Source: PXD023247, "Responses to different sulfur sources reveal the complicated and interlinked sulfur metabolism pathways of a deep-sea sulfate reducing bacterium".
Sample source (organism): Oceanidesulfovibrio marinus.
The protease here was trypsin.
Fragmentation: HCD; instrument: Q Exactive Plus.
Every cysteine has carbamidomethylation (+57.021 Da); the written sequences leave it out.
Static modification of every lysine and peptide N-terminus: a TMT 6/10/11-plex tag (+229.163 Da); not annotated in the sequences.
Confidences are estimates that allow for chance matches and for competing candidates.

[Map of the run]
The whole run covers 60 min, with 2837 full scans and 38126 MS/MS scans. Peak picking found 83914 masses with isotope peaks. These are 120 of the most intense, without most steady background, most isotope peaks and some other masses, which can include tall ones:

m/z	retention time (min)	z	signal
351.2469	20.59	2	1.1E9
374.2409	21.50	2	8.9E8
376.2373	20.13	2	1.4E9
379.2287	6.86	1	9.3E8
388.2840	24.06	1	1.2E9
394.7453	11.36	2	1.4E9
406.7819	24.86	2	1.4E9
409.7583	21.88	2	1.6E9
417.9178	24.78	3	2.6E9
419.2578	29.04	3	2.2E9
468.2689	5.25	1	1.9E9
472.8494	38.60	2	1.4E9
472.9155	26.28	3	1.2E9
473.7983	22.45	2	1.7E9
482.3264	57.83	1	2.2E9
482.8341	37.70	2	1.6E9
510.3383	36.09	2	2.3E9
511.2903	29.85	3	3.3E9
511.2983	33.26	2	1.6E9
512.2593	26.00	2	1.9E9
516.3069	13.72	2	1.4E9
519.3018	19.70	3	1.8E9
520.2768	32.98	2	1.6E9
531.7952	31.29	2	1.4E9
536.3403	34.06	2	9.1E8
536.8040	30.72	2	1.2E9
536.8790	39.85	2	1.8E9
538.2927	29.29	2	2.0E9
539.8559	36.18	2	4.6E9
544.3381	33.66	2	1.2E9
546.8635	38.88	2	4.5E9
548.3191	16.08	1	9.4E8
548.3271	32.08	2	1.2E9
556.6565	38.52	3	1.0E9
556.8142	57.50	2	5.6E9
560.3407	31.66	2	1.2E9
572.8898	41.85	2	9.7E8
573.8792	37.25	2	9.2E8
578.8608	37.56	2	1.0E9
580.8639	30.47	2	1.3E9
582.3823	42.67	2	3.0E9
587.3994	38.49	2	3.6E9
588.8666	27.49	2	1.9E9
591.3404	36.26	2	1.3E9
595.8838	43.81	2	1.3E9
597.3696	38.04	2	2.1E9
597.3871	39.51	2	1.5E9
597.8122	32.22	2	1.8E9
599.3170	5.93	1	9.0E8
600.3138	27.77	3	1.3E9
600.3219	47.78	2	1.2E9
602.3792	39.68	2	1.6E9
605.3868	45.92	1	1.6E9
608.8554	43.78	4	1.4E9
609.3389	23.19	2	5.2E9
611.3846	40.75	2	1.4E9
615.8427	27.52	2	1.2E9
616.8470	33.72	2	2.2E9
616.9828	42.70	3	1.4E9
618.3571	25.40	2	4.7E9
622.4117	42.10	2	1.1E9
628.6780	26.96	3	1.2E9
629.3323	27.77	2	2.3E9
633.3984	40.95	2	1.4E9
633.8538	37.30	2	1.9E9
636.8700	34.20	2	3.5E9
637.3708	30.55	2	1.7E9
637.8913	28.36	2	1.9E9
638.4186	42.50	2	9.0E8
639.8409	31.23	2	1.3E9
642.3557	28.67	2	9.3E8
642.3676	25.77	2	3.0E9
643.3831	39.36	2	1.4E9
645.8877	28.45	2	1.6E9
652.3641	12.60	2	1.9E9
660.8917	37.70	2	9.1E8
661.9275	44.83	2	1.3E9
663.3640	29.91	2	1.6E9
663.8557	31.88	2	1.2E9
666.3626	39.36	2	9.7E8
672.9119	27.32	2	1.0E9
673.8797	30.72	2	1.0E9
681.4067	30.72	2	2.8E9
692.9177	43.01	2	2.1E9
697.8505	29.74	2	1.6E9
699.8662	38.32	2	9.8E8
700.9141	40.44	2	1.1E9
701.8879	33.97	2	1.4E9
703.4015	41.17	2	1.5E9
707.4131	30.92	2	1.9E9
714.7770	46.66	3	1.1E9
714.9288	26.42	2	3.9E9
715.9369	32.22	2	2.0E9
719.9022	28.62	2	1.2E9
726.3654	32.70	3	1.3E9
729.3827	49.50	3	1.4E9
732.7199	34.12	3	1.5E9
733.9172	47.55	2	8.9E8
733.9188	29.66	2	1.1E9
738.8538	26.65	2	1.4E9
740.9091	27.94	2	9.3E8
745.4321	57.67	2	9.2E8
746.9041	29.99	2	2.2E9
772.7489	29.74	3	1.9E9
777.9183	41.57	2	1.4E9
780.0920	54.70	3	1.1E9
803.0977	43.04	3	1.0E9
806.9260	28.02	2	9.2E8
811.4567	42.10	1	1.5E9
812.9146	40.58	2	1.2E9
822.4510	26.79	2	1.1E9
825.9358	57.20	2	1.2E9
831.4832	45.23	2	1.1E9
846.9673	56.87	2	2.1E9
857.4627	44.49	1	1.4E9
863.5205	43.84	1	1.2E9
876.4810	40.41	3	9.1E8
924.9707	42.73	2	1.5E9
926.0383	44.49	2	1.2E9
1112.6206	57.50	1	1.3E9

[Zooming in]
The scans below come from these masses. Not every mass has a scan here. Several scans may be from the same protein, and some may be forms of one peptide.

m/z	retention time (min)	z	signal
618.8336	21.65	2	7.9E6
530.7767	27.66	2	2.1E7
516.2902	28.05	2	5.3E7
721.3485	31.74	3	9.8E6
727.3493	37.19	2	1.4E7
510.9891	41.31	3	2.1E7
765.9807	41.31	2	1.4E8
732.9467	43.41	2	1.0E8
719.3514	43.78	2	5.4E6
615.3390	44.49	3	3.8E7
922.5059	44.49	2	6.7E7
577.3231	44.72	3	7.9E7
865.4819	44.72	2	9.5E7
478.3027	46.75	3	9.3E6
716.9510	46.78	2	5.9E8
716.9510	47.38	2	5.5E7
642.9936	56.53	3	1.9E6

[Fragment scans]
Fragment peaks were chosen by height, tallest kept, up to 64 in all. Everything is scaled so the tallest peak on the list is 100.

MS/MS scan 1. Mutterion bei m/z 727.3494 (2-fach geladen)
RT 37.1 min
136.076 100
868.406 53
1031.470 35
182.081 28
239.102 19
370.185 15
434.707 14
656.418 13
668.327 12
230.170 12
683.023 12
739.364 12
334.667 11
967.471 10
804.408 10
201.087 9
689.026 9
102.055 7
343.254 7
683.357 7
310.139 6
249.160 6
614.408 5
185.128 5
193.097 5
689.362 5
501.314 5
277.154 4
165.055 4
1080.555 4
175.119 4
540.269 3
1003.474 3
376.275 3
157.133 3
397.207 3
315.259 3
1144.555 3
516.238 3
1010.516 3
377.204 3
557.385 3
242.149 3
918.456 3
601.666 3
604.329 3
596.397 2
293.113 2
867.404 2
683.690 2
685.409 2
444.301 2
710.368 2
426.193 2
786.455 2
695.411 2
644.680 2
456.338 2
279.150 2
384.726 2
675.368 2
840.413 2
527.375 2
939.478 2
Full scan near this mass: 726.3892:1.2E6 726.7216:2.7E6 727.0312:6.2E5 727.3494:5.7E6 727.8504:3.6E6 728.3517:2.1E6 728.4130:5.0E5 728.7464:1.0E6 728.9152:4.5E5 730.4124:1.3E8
Assigned peaks:
* 182.08 = y1 +Y
* 239.10 = y2 +G
* 310.14 = y3 +A
* 377.20 = b1 +M[Oxidation]
* 540.27 = b2 +Y
* 668.33 = b3 +Q
* 739.36 = b4 +A
* 868.41 = b5 +E
* 1031.47 = b6 +Y
* 1144.56 = b7 +L
* 604.33 = b3-CH4SO
* 675.37 = b4-CH4SO
* 804.41 = b5-CH4SO
* 967.47 = b6-CH4SO
* 1080.56 = b7-CH4SO
* 840.41 = a5
* 1003.47 = a6
* 157.13 = internal-LA-CO
* 185.13 = internal-LA
* 201.09 = internal-AE
* 242.15 = internal-LAG
* 249.16 = internal-YL-CO
* 277.15 = internal-YL
* 293.11 = internal-EY
* 102.06 = E immonium
* 136.08 = Y immonium
* 230.17 = whole tag
Leading candidate: M[Oxidation]YQAEYLAGY (very strong, 99%)
Source protein: BMP family ABC transporter substrate-binding protein (E8L03_18100, A0ABX6NJ83)

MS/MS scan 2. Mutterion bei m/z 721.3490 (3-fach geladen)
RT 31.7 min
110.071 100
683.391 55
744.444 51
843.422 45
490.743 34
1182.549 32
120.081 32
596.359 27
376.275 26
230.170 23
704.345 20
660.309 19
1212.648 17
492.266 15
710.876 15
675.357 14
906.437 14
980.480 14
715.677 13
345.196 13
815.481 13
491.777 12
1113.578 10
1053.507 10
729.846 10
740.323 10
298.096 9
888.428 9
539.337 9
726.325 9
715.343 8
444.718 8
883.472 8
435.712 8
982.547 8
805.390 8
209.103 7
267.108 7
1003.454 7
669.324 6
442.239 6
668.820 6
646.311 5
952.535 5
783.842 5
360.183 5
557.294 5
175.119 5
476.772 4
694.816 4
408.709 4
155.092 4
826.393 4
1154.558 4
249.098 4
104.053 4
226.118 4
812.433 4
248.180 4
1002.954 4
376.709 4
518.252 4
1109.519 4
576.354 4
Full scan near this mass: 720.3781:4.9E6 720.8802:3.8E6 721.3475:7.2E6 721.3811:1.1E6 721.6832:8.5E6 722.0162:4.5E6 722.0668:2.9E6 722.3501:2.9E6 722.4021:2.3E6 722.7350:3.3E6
Assigned peaks:
* 376.28 = y1 +K
* 539.34 = y2 +Y
* 596.36 = y3 +G
* 683.39 = y4 +S
* 843.42 = y5 +C
* 980.48 = y6 +H
* 490.74 = y6 2+
* 1109.52 = y7 +E
* 729.85 = y10 2+ +TTF
* 345.20 = b1 +D
* 492.27 = b2 +F
* 704.35 = b4 +PD
* 805.39 = b5 +T
* 906.44 = b6 +T
* 1053.51 = b7 +F
* 1182.55 = b8 +E
* 660.31 = b9 2+ +H
* 740.32 = b10 2+ +C
* 783.84 = b11 2+ +S
* 826.39 = y5-NH3
* 888.43 = b6-H2O
* 1154.56 = a8
* 715.34 = parent-H2O 3+
* 715.68 = parent-NH3 3+
* 249.10 = internal-EH-H2O
* 267.11 = internal-EH
* 298.10 = internal-HC
* 110.07 = H immonium
* 120.08 = F immonium
* 230.17 = whole tag
Leading candidate: DFPDTTFEHCSGYK (very strong, 99%)
Source protein: BMP family ABC transporter substrate-binding protein (E8L03_18100, A0ABX6NJ83)

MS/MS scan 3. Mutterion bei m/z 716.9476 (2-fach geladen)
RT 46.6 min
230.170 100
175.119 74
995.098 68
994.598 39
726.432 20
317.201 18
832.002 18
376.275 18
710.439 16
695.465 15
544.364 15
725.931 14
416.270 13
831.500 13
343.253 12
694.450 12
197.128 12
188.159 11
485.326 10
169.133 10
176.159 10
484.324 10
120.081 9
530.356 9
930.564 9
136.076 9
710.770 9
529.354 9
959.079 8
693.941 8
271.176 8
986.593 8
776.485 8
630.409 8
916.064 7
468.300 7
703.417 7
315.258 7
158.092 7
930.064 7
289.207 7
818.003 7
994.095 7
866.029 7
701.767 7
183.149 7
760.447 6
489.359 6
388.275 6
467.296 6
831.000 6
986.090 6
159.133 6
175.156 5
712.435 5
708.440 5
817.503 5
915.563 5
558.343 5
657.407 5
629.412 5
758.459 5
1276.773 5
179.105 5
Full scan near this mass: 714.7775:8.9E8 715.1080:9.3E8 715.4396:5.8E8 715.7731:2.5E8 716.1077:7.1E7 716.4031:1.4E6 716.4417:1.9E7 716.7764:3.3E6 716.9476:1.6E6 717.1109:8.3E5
Assigned peaks:
* 376.28 = y1 +K
* 489.36 = y2 +L
* 776.49 = y4 +TW
* 343.25 = b1 +I
* 558.34 = b3 +NT
* 657.41 = b4 +V
* 758.46 = b5 +T
* 315.26 = a1
* 708.44 = parent-NH3 2+
* 230.17 = whole tag
Leading candidate: INTVTWLK (strong, 90%)
Source protein: BMP family ABC transporter substrate-binding protein (E8L03_18100, A0ABX6NJ83)

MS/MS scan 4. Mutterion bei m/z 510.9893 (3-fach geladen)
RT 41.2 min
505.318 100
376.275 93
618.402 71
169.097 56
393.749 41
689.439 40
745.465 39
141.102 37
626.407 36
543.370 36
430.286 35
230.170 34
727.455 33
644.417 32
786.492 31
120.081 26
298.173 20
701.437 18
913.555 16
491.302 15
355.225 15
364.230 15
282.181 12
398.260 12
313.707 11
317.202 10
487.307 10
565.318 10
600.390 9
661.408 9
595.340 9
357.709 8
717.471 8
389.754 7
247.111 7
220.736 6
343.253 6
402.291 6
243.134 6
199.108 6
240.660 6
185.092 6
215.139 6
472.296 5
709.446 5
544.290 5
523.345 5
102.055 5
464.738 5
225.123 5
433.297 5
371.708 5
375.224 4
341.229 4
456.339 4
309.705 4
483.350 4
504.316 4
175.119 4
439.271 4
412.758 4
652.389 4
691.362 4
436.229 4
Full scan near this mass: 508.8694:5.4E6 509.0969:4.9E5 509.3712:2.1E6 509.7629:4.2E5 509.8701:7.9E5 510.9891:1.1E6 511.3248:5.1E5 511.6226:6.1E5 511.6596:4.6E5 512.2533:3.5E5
Assigned peaks:
* 376.28 = y1 +K
* 505.32 = y2 +E
* 618.40 = y3 +L
* 309.71 = y3 2+
* 689.44 = y4 +A
* 786.49 = y5 +P
* 393.75 = y5 2+
* 317.20 = b1 +S
* 430.29 = b2 +I
* 543.37 = b3 +L
* 644.42 = b4 +T
* 745.47 = b5 +T
* 913.56 = b7 +PA
* 487.31 = y2-H2O
* 600.39 = y3-H2O
* 626.41 = b4-H2O
* 727.46 = b5-H2O
* 402.29 = a2
* 717.47 = a5
* 141.10 = internal-PA-CO
* 169.10 = internal-PA
* 199.11 = internal-TP
* 215.14 = internal-LT
* 225.12 = internal-LE-H2O
* 243.13 = internal-LE
* 282.18 = internal-PAL
* 102.06 = E immonium
* 230.17 = whole tag
Leading candidate: SILTTPALEK (very strong, 99%)
Source protein: Uncharacterized protein (E8L03_01090, A0ABX6NBP9)

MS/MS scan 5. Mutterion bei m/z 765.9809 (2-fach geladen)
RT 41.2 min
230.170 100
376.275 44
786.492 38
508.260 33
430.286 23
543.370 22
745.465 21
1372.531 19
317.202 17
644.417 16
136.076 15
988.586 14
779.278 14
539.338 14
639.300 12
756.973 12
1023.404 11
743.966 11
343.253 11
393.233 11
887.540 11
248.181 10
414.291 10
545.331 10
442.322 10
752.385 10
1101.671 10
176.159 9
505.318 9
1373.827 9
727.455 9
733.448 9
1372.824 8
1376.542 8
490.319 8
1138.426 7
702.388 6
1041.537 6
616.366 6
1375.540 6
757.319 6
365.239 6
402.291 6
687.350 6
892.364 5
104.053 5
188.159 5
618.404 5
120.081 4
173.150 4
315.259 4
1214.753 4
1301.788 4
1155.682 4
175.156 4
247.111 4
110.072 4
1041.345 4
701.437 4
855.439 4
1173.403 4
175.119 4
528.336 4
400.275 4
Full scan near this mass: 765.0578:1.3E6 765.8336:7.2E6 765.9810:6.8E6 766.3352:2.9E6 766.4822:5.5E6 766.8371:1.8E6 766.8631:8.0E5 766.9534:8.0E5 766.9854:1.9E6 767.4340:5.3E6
Same neutral mass as scan 4, at another charge and at about the same time. Shared peaks include scan 4's b2, b3, b4, b5, y1, y2, y3 and y5.
Assigned peaks:
* 376.28 = y1 +K
* 505.32 = y2 +E
* 618.40 = y3 +L
* 786.49 = y5 +PA
* 887.54 = y6 +T
* 988.59 = y7 +T
* 1101.67 = y8 +L
* 1214.75 = y9 +I
* 317.20 = b1 +S
* 430.29 = b2 +I
* 543.37 = b3 +L
* 644.42 = b4 +T
* 745.47 = b5 +T
* 1155.68 = b9
* 727.46 = b5-H2O
* 402.29 = a2
* 756.97 = parent-H2O 2+
* 230.17 = whole tag
Leading candidate: SILTTPALEK (very strong, 99%)
Source protein: Uncharacterized protein (E8L03_01090, A0ABX6NBP9)

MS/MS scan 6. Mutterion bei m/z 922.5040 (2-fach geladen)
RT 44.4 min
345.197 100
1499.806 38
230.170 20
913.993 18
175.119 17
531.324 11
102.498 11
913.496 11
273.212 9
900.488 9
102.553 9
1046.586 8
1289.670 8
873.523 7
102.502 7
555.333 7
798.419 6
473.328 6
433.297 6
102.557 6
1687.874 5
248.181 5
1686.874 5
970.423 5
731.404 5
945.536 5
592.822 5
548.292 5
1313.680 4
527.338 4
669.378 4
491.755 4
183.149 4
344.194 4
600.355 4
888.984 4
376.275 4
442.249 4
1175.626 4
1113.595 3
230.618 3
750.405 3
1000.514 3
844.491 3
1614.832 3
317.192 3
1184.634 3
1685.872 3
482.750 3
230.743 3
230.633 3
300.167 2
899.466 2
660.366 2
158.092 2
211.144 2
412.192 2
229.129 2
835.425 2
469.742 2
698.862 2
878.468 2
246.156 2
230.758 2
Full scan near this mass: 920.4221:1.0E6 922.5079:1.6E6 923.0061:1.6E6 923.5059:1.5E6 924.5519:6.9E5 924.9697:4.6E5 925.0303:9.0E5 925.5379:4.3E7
Assigned peaks:
* 175.12 = y1 +R
* 246.16 = y2 +A
* 317.19 = y3 +A
* 531.32 = y5 +TL
* 660.37 = y6 +E
* 731.40 = y7 +A
* 844.49 = y8 +L
* 945.54 = y9 +T
* 1046.59 = y10 +T
* 1175.63 = y11 +E
* 1289.67 = y12 +N
* 1499.81 = y14 +PI
* 750.41 = y14 2+
* 345.20 = b1 +D
* 442.25 = b2 +P
* 555.33 = b3 +I
* 669.38 = b4 +N
* 798.42 = b5 +E
* 899.47 = b6 +T
* 1000.51 = b7 +T
* 1113.60 = b8 +L
* 1184.63 = b9 +A
* 1313.68 = b10 +E
* 158.09 = y1-NH3
* 229.13 = y2-NH3
* 300.17 = y3-NH3
* 527.34 = a3
* 913.50 = parent-H2O 2+
* 913.99 = parent-NH3 2+
* 183.15 = internal-PI-CO
* 211.14 = internal-PI
* 230.17 = whole tag
Leading candidate: DPINETTLAETLAAR (very strong, 99%)
Source protein: BMP family ABC transporter substrate-binding protein (E8L03_18100, A0ABX6NJ83)

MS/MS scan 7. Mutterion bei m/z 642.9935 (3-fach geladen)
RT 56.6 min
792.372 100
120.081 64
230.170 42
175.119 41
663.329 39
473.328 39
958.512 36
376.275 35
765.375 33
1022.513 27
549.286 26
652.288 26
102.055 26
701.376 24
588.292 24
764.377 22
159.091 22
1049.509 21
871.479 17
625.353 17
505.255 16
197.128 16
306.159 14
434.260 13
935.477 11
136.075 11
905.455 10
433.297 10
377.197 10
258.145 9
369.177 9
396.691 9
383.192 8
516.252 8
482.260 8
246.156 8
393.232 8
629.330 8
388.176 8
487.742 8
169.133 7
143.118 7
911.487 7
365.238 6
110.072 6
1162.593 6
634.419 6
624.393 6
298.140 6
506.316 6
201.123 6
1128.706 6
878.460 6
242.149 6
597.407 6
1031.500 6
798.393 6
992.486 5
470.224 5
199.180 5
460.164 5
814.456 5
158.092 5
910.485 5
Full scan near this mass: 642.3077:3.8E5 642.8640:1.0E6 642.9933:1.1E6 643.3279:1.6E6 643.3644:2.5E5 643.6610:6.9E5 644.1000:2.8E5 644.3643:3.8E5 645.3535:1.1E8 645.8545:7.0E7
Assigned peaks:
* 175.12 = y1 +R
* 306.16 = y2 +M
* 377.20 = y3 +A
* 505.26 = y4 +Q
* 652.29 = y5 +M[Oxidation]
* 765.38 = y6 +L
* 383.19 = y6 2+
* 878.46 = y7 +L
* 935.48 = y8 +G
* 1022.51 = y9 +S
* 434.26 = b2 +GF
* 549.29 = b3 +D
* 663.33 = b4 +N
* 792.37 = b5 +E
* 905.46 = b6 +L
* 992.49 = b7 +S
* 1049.51 = b8 +G
* 1162.59 = b9 +L
* 158.09 = y1-NH3
* 588.29 = y5-CH4SO
* 701.38 = y6-CH4SO
* 814.46 = y7-CH4SO
* 871.48 = y8-CH4SO
* 958.51 = y9-CH4SO
* 1031.50 = b8-H2O
* 764.38 = a5
* 201.12 = internal-LS
* 258.15 = internal-LSG
* 102.06 = E immonium
* 120.08 = F immonium
* 230.17 = whole tag
Leading candidate: GFDNELSGLLM[Oxidation]QAMR (very strong, 99%)
Source protein: NAD(P)/FAD-dependent oxidoreductase (E8L03_08890, A0ABX6NHF3)

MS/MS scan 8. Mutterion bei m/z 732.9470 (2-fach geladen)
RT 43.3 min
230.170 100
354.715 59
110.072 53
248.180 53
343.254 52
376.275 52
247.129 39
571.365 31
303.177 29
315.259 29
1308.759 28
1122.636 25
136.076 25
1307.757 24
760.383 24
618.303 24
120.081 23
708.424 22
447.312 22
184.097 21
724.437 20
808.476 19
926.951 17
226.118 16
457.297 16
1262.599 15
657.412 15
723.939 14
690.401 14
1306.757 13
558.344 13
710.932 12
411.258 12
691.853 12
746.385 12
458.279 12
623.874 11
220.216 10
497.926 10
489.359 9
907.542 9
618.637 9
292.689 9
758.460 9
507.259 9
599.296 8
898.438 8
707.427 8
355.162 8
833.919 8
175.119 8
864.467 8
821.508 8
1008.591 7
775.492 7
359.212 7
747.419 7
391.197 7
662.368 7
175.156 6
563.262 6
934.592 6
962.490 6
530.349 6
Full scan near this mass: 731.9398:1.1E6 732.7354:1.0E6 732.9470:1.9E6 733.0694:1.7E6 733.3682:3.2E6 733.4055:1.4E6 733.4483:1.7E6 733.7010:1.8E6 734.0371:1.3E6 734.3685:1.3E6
Relative to scan 3, this peptide measures about 32.00 Da heavier. Shared peaks include that scan's b1, b3, b4, b5, y1 and y2. Moved by the same mass: scan 3's y4 to 808.48.
Assigned peaks:
* 376.28 = y1 +K
* 489.36 = y2 +L
* 707.43 = y3 +W[Dioxidation]
* 808.48 = y4 +T
* 907.54 = y5 +V
* 1008.59 = y6 +T
* 1122.64 = y7 +N
* 343.25 = b1 +I
* 457.30 = b2 +N
* 558.34 = b3 +T
* 657.41 = b4 +V
* 758.46 = b5 +T
* 690.40 = y3-NH3
* 315.26 = a1
* 530.35 = a3
* 723.94 = parent-H2O 2+
* 724.44 = parent-NH3 2+
* 230.17 = whole tag
Leading candidate: INTVTW[Dioxidation]LK (strong, 90%)
Source protein: BMP family ABC transporter substrate-binding protein (E8L03_18100, A0ABX6NJ83)

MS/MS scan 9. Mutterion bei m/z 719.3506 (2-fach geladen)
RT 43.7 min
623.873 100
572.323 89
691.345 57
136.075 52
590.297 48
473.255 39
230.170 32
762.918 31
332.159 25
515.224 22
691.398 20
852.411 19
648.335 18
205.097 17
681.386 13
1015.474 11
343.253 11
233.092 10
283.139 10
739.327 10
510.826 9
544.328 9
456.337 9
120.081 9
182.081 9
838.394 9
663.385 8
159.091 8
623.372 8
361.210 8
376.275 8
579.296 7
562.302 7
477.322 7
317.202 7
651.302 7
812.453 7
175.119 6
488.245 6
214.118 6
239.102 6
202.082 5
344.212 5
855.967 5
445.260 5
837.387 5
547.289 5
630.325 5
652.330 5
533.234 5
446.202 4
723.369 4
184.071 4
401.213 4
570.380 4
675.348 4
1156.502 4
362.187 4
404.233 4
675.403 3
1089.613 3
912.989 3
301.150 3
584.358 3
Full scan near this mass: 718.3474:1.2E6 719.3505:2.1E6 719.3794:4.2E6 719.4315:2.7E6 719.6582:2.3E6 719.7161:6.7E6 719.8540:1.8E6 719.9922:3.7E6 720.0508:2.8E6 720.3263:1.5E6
Relative to scan 1, the neutral mass is about 16.00 Da lighter. Shared peaks include scan 1's y1 and y2. Moved by the same mass: scan 1's b1 to 361.21, b3 to 652.33, b4 to 723.37, b5 to 852.41, b6 to 1015.47.
Assigned peaks:
* 182.08 = y1 +Y
* 239.10 = y2 +G
* 361.21 = b1 +M
* 652.33 = b3 +YQ
* 723.37 = b4 +A
* 852.41 = b5 +E
* 1015.47 = b6 +Y
* 136.08 = Y immonium
* 230.17 = whole tag
Leading candidate: MYQAEYLAGY (strong, 85%) / something else (very weak, 15%)
Source protein: BMP family ABC transporter substrate-binding protein (E8L03_18100, A0ABX6NJ83)

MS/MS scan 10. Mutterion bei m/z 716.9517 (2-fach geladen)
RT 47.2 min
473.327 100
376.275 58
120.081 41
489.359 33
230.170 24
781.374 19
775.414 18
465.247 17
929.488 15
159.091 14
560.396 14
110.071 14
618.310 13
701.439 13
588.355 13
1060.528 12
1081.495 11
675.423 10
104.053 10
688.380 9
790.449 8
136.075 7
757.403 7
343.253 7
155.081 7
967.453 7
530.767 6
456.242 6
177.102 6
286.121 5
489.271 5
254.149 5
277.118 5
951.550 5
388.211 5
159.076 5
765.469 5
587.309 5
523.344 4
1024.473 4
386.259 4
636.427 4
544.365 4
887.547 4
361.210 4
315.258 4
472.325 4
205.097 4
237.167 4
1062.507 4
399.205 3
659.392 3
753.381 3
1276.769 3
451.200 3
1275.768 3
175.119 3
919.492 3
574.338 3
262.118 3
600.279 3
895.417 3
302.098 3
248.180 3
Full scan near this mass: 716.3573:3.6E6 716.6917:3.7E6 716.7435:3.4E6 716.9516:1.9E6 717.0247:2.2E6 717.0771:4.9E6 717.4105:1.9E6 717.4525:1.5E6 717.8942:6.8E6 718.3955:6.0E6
The same precursor as scan 3. The peaks in common include scan 3's b1, y1 and y2.
Assigned peaks:
* 376.28 = y1 +K
* 489.36 = y2 +L
* 343.25 = b1 +I
* 472.33 = y2-NH3
* 315.26 = a1
* 159.09 = W immonium
* 230.17 = whole tag
Leading candidate: INTVTWLK (strong, 85%) / something else (very weak, 15%)
Source protein: BMP family ABC transporter substrate-binding protein (E8L03_18100, A0ABX6NJ83)

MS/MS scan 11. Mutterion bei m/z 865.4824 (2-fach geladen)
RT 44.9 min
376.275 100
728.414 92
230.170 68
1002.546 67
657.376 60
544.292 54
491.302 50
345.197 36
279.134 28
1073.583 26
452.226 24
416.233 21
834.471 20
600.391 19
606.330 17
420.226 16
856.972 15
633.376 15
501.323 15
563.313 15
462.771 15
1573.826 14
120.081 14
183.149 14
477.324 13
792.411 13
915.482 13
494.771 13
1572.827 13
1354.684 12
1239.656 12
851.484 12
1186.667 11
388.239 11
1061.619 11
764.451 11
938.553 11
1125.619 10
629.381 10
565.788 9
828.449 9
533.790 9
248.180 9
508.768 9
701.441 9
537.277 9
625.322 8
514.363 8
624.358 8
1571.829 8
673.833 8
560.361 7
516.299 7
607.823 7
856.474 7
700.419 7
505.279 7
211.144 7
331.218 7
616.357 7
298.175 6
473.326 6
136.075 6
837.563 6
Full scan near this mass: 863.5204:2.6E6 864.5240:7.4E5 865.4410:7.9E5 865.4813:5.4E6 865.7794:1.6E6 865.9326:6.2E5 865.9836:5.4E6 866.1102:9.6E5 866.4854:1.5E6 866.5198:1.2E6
Assigned peaks:
* 376.28 = y1 +K
* 491.30 = y2 +D
* 606.33 = y3 +D
* 792.41 = y4 +W
* 1002.55 = y6 +PL
* 1073.58 = y7 +A
* 1186.67 = y8 +L
* 345.20 = b1 +D
* 416.23 = b2 +A
* 544.29 = b3 +Q
* 657.38 = b4 +L
* 728.41 = b5 +A
* 938.55 = b7 +PL
* 1239.66 = b9 +WD
* 1354.68 = b10 +D
* 388.24 = a2
* 516.30 = a3
* 629.38 = a4
* 700.42 = a5
* 856.47 = parent-H2O 2+
* 856.97 = parent-NH3 2+
* 183.15 = internal-PL-CO
* 211.14 = internal-PL
* 230.17 = whole tag
Leading candidate: DAQLAPLWDDK (very strong, 99%)
Source protein: Uncharacterized protein (E8L03_01090, A0ABX6NBP9)

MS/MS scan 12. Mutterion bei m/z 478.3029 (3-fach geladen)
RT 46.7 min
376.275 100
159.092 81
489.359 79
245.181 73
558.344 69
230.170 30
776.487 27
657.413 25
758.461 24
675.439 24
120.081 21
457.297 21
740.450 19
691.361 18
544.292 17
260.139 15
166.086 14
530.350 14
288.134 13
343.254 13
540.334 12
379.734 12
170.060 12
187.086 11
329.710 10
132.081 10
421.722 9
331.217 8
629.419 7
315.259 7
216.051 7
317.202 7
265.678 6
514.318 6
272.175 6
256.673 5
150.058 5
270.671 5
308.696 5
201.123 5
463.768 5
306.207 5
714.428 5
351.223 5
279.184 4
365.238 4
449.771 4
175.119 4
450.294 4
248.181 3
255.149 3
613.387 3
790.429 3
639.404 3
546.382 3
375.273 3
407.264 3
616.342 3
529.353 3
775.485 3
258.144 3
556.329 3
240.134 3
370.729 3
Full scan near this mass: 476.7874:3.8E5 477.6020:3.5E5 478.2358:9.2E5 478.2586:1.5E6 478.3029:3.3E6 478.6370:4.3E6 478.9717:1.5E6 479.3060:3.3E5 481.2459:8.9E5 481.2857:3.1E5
The same neutral mass as scan 10, in a different charge state and at about the same time. The peaks in common include that scan's b1, y1 and y2.
Assigned peaks:
* 376.28 = y1 +K
* 489.36 = y2 +L
* 245.18 = y2 2+
* 675.44 = y3 +W
* 776.49 = y4 +T
* 343.25 = b1 +I
* 457.30 = b2 +N
* 558.34 = b3 +T
* 657.41 = b4 +V
* 758.46 = b5 +T
* 329.71 = y3-NH3 2+
* 540.33 = b3-H2O
* 639.40 = b4-H2O
* 740.45 = b5-H2O
* 315.26 = a1
* 530.35 = a3
* 629.42 = a4
* 201.12 = internal-TV
* 260.14 = internal-TW-CO
* 288.13 = internal-TW
* 159.09 = W immonium
* 230.17 = whole tag
Leading candidate: INTVTWLK (very strong, 99%)
Source protein: BMP family ABC transporter substrate-binding protein (E8L03_18100, A0ABX6NJ83)

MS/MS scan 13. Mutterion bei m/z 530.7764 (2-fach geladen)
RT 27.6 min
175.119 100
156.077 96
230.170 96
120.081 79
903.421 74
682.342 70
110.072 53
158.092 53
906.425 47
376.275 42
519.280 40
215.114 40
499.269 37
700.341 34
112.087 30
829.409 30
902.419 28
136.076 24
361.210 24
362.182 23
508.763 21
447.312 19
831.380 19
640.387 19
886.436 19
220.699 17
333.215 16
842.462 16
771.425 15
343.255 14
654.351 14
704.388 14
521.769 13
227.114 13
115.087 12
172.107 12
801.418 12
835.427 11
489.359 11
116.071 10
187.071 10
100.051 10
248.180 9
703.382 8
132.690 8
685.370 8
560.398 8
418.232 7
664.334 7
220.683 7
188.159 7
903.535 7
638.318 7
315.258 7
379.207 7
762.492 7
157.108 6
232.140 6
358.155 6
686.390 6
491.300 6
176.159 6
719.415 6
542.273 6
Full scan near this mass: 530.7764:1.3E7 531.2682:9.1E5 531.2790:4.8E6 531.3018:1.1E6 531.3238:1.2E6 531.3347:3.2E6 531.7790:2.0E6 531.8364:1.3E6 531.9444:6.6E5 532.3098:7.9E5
Assigned peaks:
* 175.12 = y1 +R
* 232.14 = y2 +G
* 379.21 = y3 +F
* 542.27 = y4 +Y
* 700.34 = y6 +GT
* 361.21 = b1 +M
* 418.23 = b2 +G
* 519.28 = b3 +T
* 682.34 = b4 +Y
* 829.41 = b5 +F
* 886.44 = b6 +G
* 157.11 = y1-H2O
* 158.09 = y1-NH3
* 215.11 = y2-NH3
* 362.18 = y3-NH3
* 664.33 = b4-H2O
* 333.22 = a1
* 654.35 = a4
* 801.42 = a5
* 521.77 = parent-H2O 2+
* 112.09 = R-NH3 immonium
* 120.08 = F immonium
* 136.08 = Y immonium
* 230.17 = whole tag
Leading candidate: MGTYFGR (very strong, 99%)
Source protein: BMP family ABC transporter substrate-binding protein (E8L03_18100, A0ABX6NJ83)

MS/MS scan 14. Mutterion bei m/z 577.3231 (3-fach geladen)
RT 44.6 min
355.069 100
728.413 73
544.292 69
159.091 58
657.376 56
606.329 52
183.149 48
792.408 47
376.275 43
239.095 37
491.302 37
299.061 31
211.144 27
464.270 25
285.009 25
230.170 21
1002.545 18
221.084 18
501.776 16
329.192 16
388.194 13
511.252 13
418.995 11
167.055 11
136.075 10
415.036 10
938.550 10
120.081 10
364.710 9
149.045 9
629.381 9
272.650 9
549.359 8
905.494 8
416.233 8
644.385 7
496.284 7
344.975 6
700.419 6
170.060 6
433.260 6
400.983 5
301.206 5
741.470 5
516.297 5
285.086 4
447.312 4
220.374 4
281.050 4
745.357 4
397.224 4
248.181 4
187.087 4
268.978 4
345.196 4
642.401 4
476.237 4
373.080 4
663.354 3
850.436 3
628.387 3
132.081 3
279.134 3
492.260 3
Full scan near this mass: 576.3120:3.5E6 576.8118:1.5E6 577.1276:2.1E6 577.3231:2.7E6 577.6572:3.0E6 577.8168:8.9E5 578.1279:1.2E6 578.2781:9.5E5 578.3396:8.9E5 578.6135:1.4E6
The same neutral mass as scan 11, at another charge and at about the same time. Shared peaks include scan 11's b4, b5, b7, y1, y2, y3, y4 and y6.
Assigned peaks:
* 376.28 = y1 +K
* 491.30 = y2 +D
* 606.33 = y3 +D
* 792.41 = y4 +W
* 905.49 = y5 +L
* 1002.55 = y6 +P
* 501.78 = y6 2+
* 345.20 = b1 +D
* 416.23 = b2 +A
* 544.29 = b3 +Q
* 657.38 = b4 +L
* 728.41 = b5 +A
* 938.55 = b7 +PL
* 388.19 = y4-NH3 2+
* 516.30 = a3
* 629.38 = a4
* 700.42 = a5
* 183.15 = internal-PL-CO
* 211.14 = internal-PL
* 397.22 = internal-PLW
* 159.09 = W immonium
* 230.17 = whole tag
Leading candidate: DAQLAPLWDDK (very strong, 99%)
Source protein: Uncharacterized protein (E8L03_01090, A0ABX6NBP9)

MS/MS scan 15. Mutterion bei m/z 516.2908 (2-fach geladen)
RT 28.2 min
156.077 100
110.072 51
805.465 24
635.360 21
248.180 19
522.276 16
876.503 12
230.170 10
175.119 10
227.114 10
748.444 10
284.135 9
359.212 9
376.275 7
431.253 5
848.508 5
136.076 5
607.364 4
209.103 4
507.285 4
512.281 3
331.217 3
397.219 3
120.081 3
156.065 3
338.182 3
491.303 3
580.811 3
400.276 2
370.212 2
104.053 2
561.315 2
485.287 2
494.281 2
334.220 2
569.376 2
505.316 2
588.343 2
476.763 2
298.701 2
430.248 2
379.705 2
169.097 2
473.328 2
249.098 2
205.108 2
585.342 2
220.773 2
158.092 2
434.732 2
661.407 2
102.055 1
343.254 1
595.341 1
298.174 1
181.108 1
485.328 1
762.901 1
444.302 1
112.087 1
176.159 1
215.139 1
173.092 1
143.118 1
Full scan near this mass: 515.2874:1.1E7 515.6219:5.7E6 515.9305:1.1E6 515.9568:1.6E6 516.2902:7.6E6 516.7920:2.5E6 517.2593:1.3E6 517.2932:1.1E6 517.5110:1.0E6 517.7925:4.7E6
Assigned peaks:
* 156.08 = y1 +H
* 227.11 = y2 +A
* 284.14 = y3 +G
* 397.22 = y4 +L
* 359.21 = b1 +E
* 522.28 = b2 +Y
* 635.36 = b3 +I
* 748.44 = b4 +L
* 805.47 = b5 +G
* 876.50 = b6 +A
* 209.10 = y2-H2O
* 331.22 = a1
* 494.28 = a2
* 607.36 = a3
* 848.51 = a6
* 507.29 = parent-H2O 2+
* 102.06 = E immonium
* 110.07 = H immonium
* 136.08 = Y immonium
* 230.17 = whole tag
Leading candidate: EYILGAH (very strong, 98%)
Source protein: NAD(P)/FAD-dependent oxidoreductase (E8L03_08890, A0ABX6NHF3)

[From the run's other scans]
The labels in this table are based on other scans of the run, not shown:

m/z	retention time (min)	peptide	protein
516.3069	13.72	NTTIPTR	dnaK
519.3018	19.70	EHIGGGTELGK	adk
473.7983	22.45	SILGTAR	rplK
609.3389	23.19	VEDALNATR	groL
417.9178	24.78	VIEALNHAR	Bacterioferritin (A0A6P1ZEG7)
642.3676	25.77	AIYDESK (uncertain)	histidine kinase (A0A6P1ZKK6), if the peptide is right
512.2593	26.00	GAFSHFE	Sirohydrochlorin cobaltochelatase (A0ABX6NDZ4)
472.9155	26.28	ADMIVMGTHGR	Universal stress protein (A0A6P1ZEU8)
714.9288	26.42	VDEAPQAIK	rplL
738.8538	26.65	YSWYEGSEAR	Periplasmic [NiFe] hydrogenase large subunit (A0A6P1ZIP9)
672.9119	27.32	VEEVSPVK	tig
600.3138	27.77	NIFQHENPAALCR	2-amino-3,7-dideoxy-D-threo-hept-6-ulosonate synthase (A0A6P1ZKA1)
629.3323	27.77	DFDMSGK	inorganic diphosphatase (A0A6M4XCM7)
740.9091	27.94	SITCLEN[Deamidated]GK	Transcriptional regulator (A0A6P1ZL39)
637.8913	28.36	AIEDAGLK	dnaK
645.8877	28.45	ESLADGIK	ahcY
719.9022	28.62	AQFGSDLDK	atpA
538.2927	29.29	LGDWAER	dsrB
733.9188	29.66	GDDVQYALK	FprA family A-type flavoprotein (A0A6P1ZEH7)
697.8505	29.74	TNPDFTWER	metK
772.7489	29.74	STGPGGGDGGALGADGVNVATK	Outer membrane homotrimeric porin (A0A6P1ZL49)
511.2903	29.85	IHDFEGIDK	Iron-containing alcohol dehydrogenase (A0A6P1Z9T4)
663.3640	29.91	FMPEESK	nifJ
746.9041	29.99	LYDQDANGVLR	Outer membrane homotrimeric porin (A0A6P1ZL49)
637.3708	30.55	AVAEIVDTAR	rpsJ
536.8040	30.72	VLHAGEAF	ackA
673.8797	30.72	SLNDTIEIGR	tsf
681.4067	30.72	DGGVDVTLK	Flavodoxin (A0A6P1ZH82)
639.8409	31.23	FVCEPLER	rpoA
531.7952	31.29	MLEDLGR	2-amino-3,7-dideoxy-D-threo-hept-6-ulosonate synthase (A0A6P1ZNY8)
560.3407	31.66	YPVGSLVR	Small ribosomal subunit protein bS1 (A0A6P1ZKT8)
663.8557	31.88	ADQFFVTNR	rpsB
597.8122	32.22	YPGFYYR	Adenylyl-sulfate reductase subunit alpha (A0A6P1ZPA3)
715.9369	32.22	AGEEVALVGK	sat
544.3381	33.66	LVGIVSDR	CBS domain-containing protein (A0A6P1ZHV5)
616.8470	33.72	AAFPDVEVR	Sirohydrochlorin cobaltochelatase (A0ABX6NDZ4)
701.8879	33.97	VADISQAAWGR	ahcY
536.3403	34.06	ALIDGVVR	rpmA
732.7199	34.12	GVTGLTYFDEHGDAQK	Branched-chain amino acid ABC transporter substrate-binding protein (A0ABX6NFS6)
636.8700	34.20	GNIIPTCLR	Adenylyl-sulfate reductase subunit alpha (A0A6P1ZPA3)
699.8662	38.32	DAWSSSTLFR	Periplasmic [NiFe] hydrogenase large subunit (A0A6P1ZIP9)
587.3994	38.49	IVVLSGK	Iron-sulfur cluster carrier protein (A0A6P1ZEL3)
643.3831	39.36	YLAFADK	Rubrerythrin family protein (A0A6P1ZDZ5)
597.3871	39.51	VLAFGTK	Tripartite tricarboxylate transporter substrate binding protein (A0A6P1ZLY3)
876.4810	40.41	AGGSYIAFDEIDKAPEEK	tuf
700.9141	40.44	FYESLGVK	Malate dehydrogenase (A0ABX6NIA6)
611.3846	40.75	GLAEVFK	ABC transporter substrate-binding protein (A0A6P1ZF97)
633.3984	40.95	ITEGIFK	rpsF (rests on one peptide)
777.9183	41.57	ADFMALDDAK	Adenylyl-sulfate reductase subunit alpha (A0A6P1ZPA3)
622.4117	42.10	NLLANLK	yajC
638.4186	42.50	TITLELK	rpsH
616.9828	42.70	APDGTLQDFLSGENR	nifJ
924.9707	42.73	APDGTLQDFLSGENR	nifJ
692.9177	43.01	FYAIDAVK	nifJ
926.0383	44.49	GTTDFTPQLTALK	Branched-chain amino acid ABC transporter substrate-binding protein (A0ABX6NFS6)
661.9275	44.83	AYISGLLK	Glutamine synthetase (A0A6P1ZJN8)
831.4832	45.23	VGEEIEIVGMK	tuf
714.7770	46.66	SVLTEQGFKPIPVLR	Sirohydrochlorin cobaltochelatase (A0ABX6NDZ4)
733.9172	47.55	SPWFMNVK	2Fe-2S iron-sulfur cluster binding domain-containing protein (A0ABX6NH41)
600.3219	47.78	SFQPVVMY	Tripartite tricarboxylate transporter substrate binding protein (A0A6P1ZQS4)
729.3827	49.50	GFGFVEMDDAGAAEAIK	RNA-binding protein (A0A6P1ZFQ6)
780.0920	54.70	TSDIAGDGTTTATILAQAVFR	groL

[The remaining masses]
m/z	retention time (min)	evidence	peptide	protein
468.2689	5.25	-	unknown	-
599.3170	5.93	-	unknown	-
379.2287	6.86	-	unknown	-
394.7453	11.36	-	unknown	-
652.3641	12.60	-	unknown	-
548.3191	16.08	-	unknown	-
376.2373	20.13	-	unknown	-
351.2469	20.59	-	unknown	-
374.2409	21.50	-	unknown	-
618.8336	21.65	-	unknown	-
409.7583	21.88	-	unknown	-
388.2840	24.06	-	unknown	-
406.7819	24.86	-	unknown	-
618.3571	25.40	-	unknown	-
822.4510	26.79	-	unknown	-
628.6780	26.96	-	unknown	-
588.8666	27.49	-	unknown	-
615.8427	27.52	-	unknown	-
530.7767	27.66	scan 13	MGTYFGR	BMP family ABC transporter substrate-binding protein (A0ABX6NJ83)
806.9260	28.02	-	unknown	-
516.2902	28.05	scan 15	EYILGAH	NAD(P)/FAD-dependent oxidoreductase (A0ABX6NHF3)
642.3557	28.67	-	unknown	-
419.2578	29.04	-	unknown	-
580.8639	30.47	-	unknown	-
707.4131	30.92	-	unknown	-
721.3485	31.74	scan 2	DFPDTTFEHCSGYK	BMP family ABC transporter substrate-binding protein (A0ABX6NJ83)
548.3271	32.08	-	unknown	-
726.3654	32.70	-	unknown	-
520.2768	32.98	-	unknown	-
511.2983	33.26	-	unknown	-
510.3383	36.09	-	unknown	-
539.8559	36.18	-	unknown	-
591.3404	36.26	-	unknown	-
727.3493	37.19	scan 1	M[Oxidation]YQAEYLAGY	BMP family ABC transporter substrate-binding protein (A0ABX6NJ83)
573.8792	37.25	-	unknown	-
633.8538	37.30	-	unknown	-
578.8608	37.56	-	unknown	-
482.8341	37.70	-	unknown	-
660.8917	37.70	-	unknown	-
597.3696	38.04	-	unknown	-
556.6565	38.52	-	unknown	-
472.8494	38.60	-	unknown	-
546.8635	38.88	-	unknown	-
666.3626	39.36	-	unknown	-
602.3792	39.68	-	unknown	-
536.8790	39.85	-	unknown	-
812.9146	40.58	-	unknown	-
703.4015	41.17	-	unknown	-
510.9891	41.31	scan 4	SILTTPALEK	Uncharacterized protein (A0ABX6NBP9)
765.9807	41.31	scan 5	SILTTPALEK	Uncharacterized protein (A0ABX6NBP9)
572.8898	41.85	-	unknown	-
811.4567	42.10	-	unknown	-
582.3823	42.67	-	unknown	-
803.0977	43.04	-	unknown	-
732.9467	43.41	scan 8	INTVTW[Dioxidation]LK	BMP family ABC transporter substrate-binding protein (A0ABX6NJ83)
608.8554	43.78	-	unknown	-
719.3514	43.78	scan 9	MYQAEYLAGY	BMP family ABC transporter substrate-binding protein (A0ABX6NJ83)
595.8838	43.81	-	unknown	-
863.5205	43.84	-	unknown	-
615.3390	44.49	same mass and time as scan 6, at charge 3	DPINETTLAETLAAR	BMP family ABC transporter substrate-binding protein (A0ABX6NJ83)
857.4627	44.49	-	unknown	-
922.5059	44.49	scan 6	DPINETTLAETLAAR	BMP family ABC transporter substrate-binding protein (A0ABX6NJ83)
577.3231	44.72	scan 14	DAQLAPLWDDK	Uncharacterized protein (A0ABX6NBP9)
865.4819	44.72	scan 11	DAQLAPLWDDK	Uncharacterized protein (A0ABX6NBP9)
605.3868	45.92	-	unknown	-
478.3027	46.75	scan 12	INTVTWLK	BMP family ABC transporter substrate-binding protein (A0ABX6NJ83)
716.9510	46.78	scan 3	INTVTWLK	BMP family ABC transporter substrate-binding protein (A0ABX6NJ83)
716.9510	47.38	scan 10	INTVTWLK	BMP family ABC transporter substrate-binding protein (A0ABX6NJ83)
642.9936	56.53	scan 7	GFDNELSGLLM[Oxidation]QAMR	NAD(P)/FAD-dependent oxidoreductase (A0ABX6NHF3)
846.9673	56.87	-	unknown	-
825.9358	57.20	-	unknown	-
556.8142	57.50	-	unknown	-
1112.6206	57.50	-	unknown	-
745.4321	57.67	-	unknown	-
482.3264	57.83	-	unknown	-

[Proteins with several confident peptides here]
- Scans 1, 2, 3, 6, 8, 9, 10, 12 and 13: 5 peptides of BMP family ABC transporter substrate-binding protein (E8L03_18100, A0ABX6NJ83). These scans cover residues 113-126, 131-147, 195-202 and 206-220 of its 370 residues.
- Scans 4, 5, 11 and 14: 2 peptides of Uncharacterized protein (E8L03_01090, A0ABX6NBP9). These scans cover residues 52-62 and 119-128 of its 173 residues.
- Scans 7 and 15: 2 peptides of NAD(P)/FAD-dependent oxidoreductase (E8L03_08890, A0ABX6NHF3). These scans cover residues 228-242 and 423-429 of its 475 residues.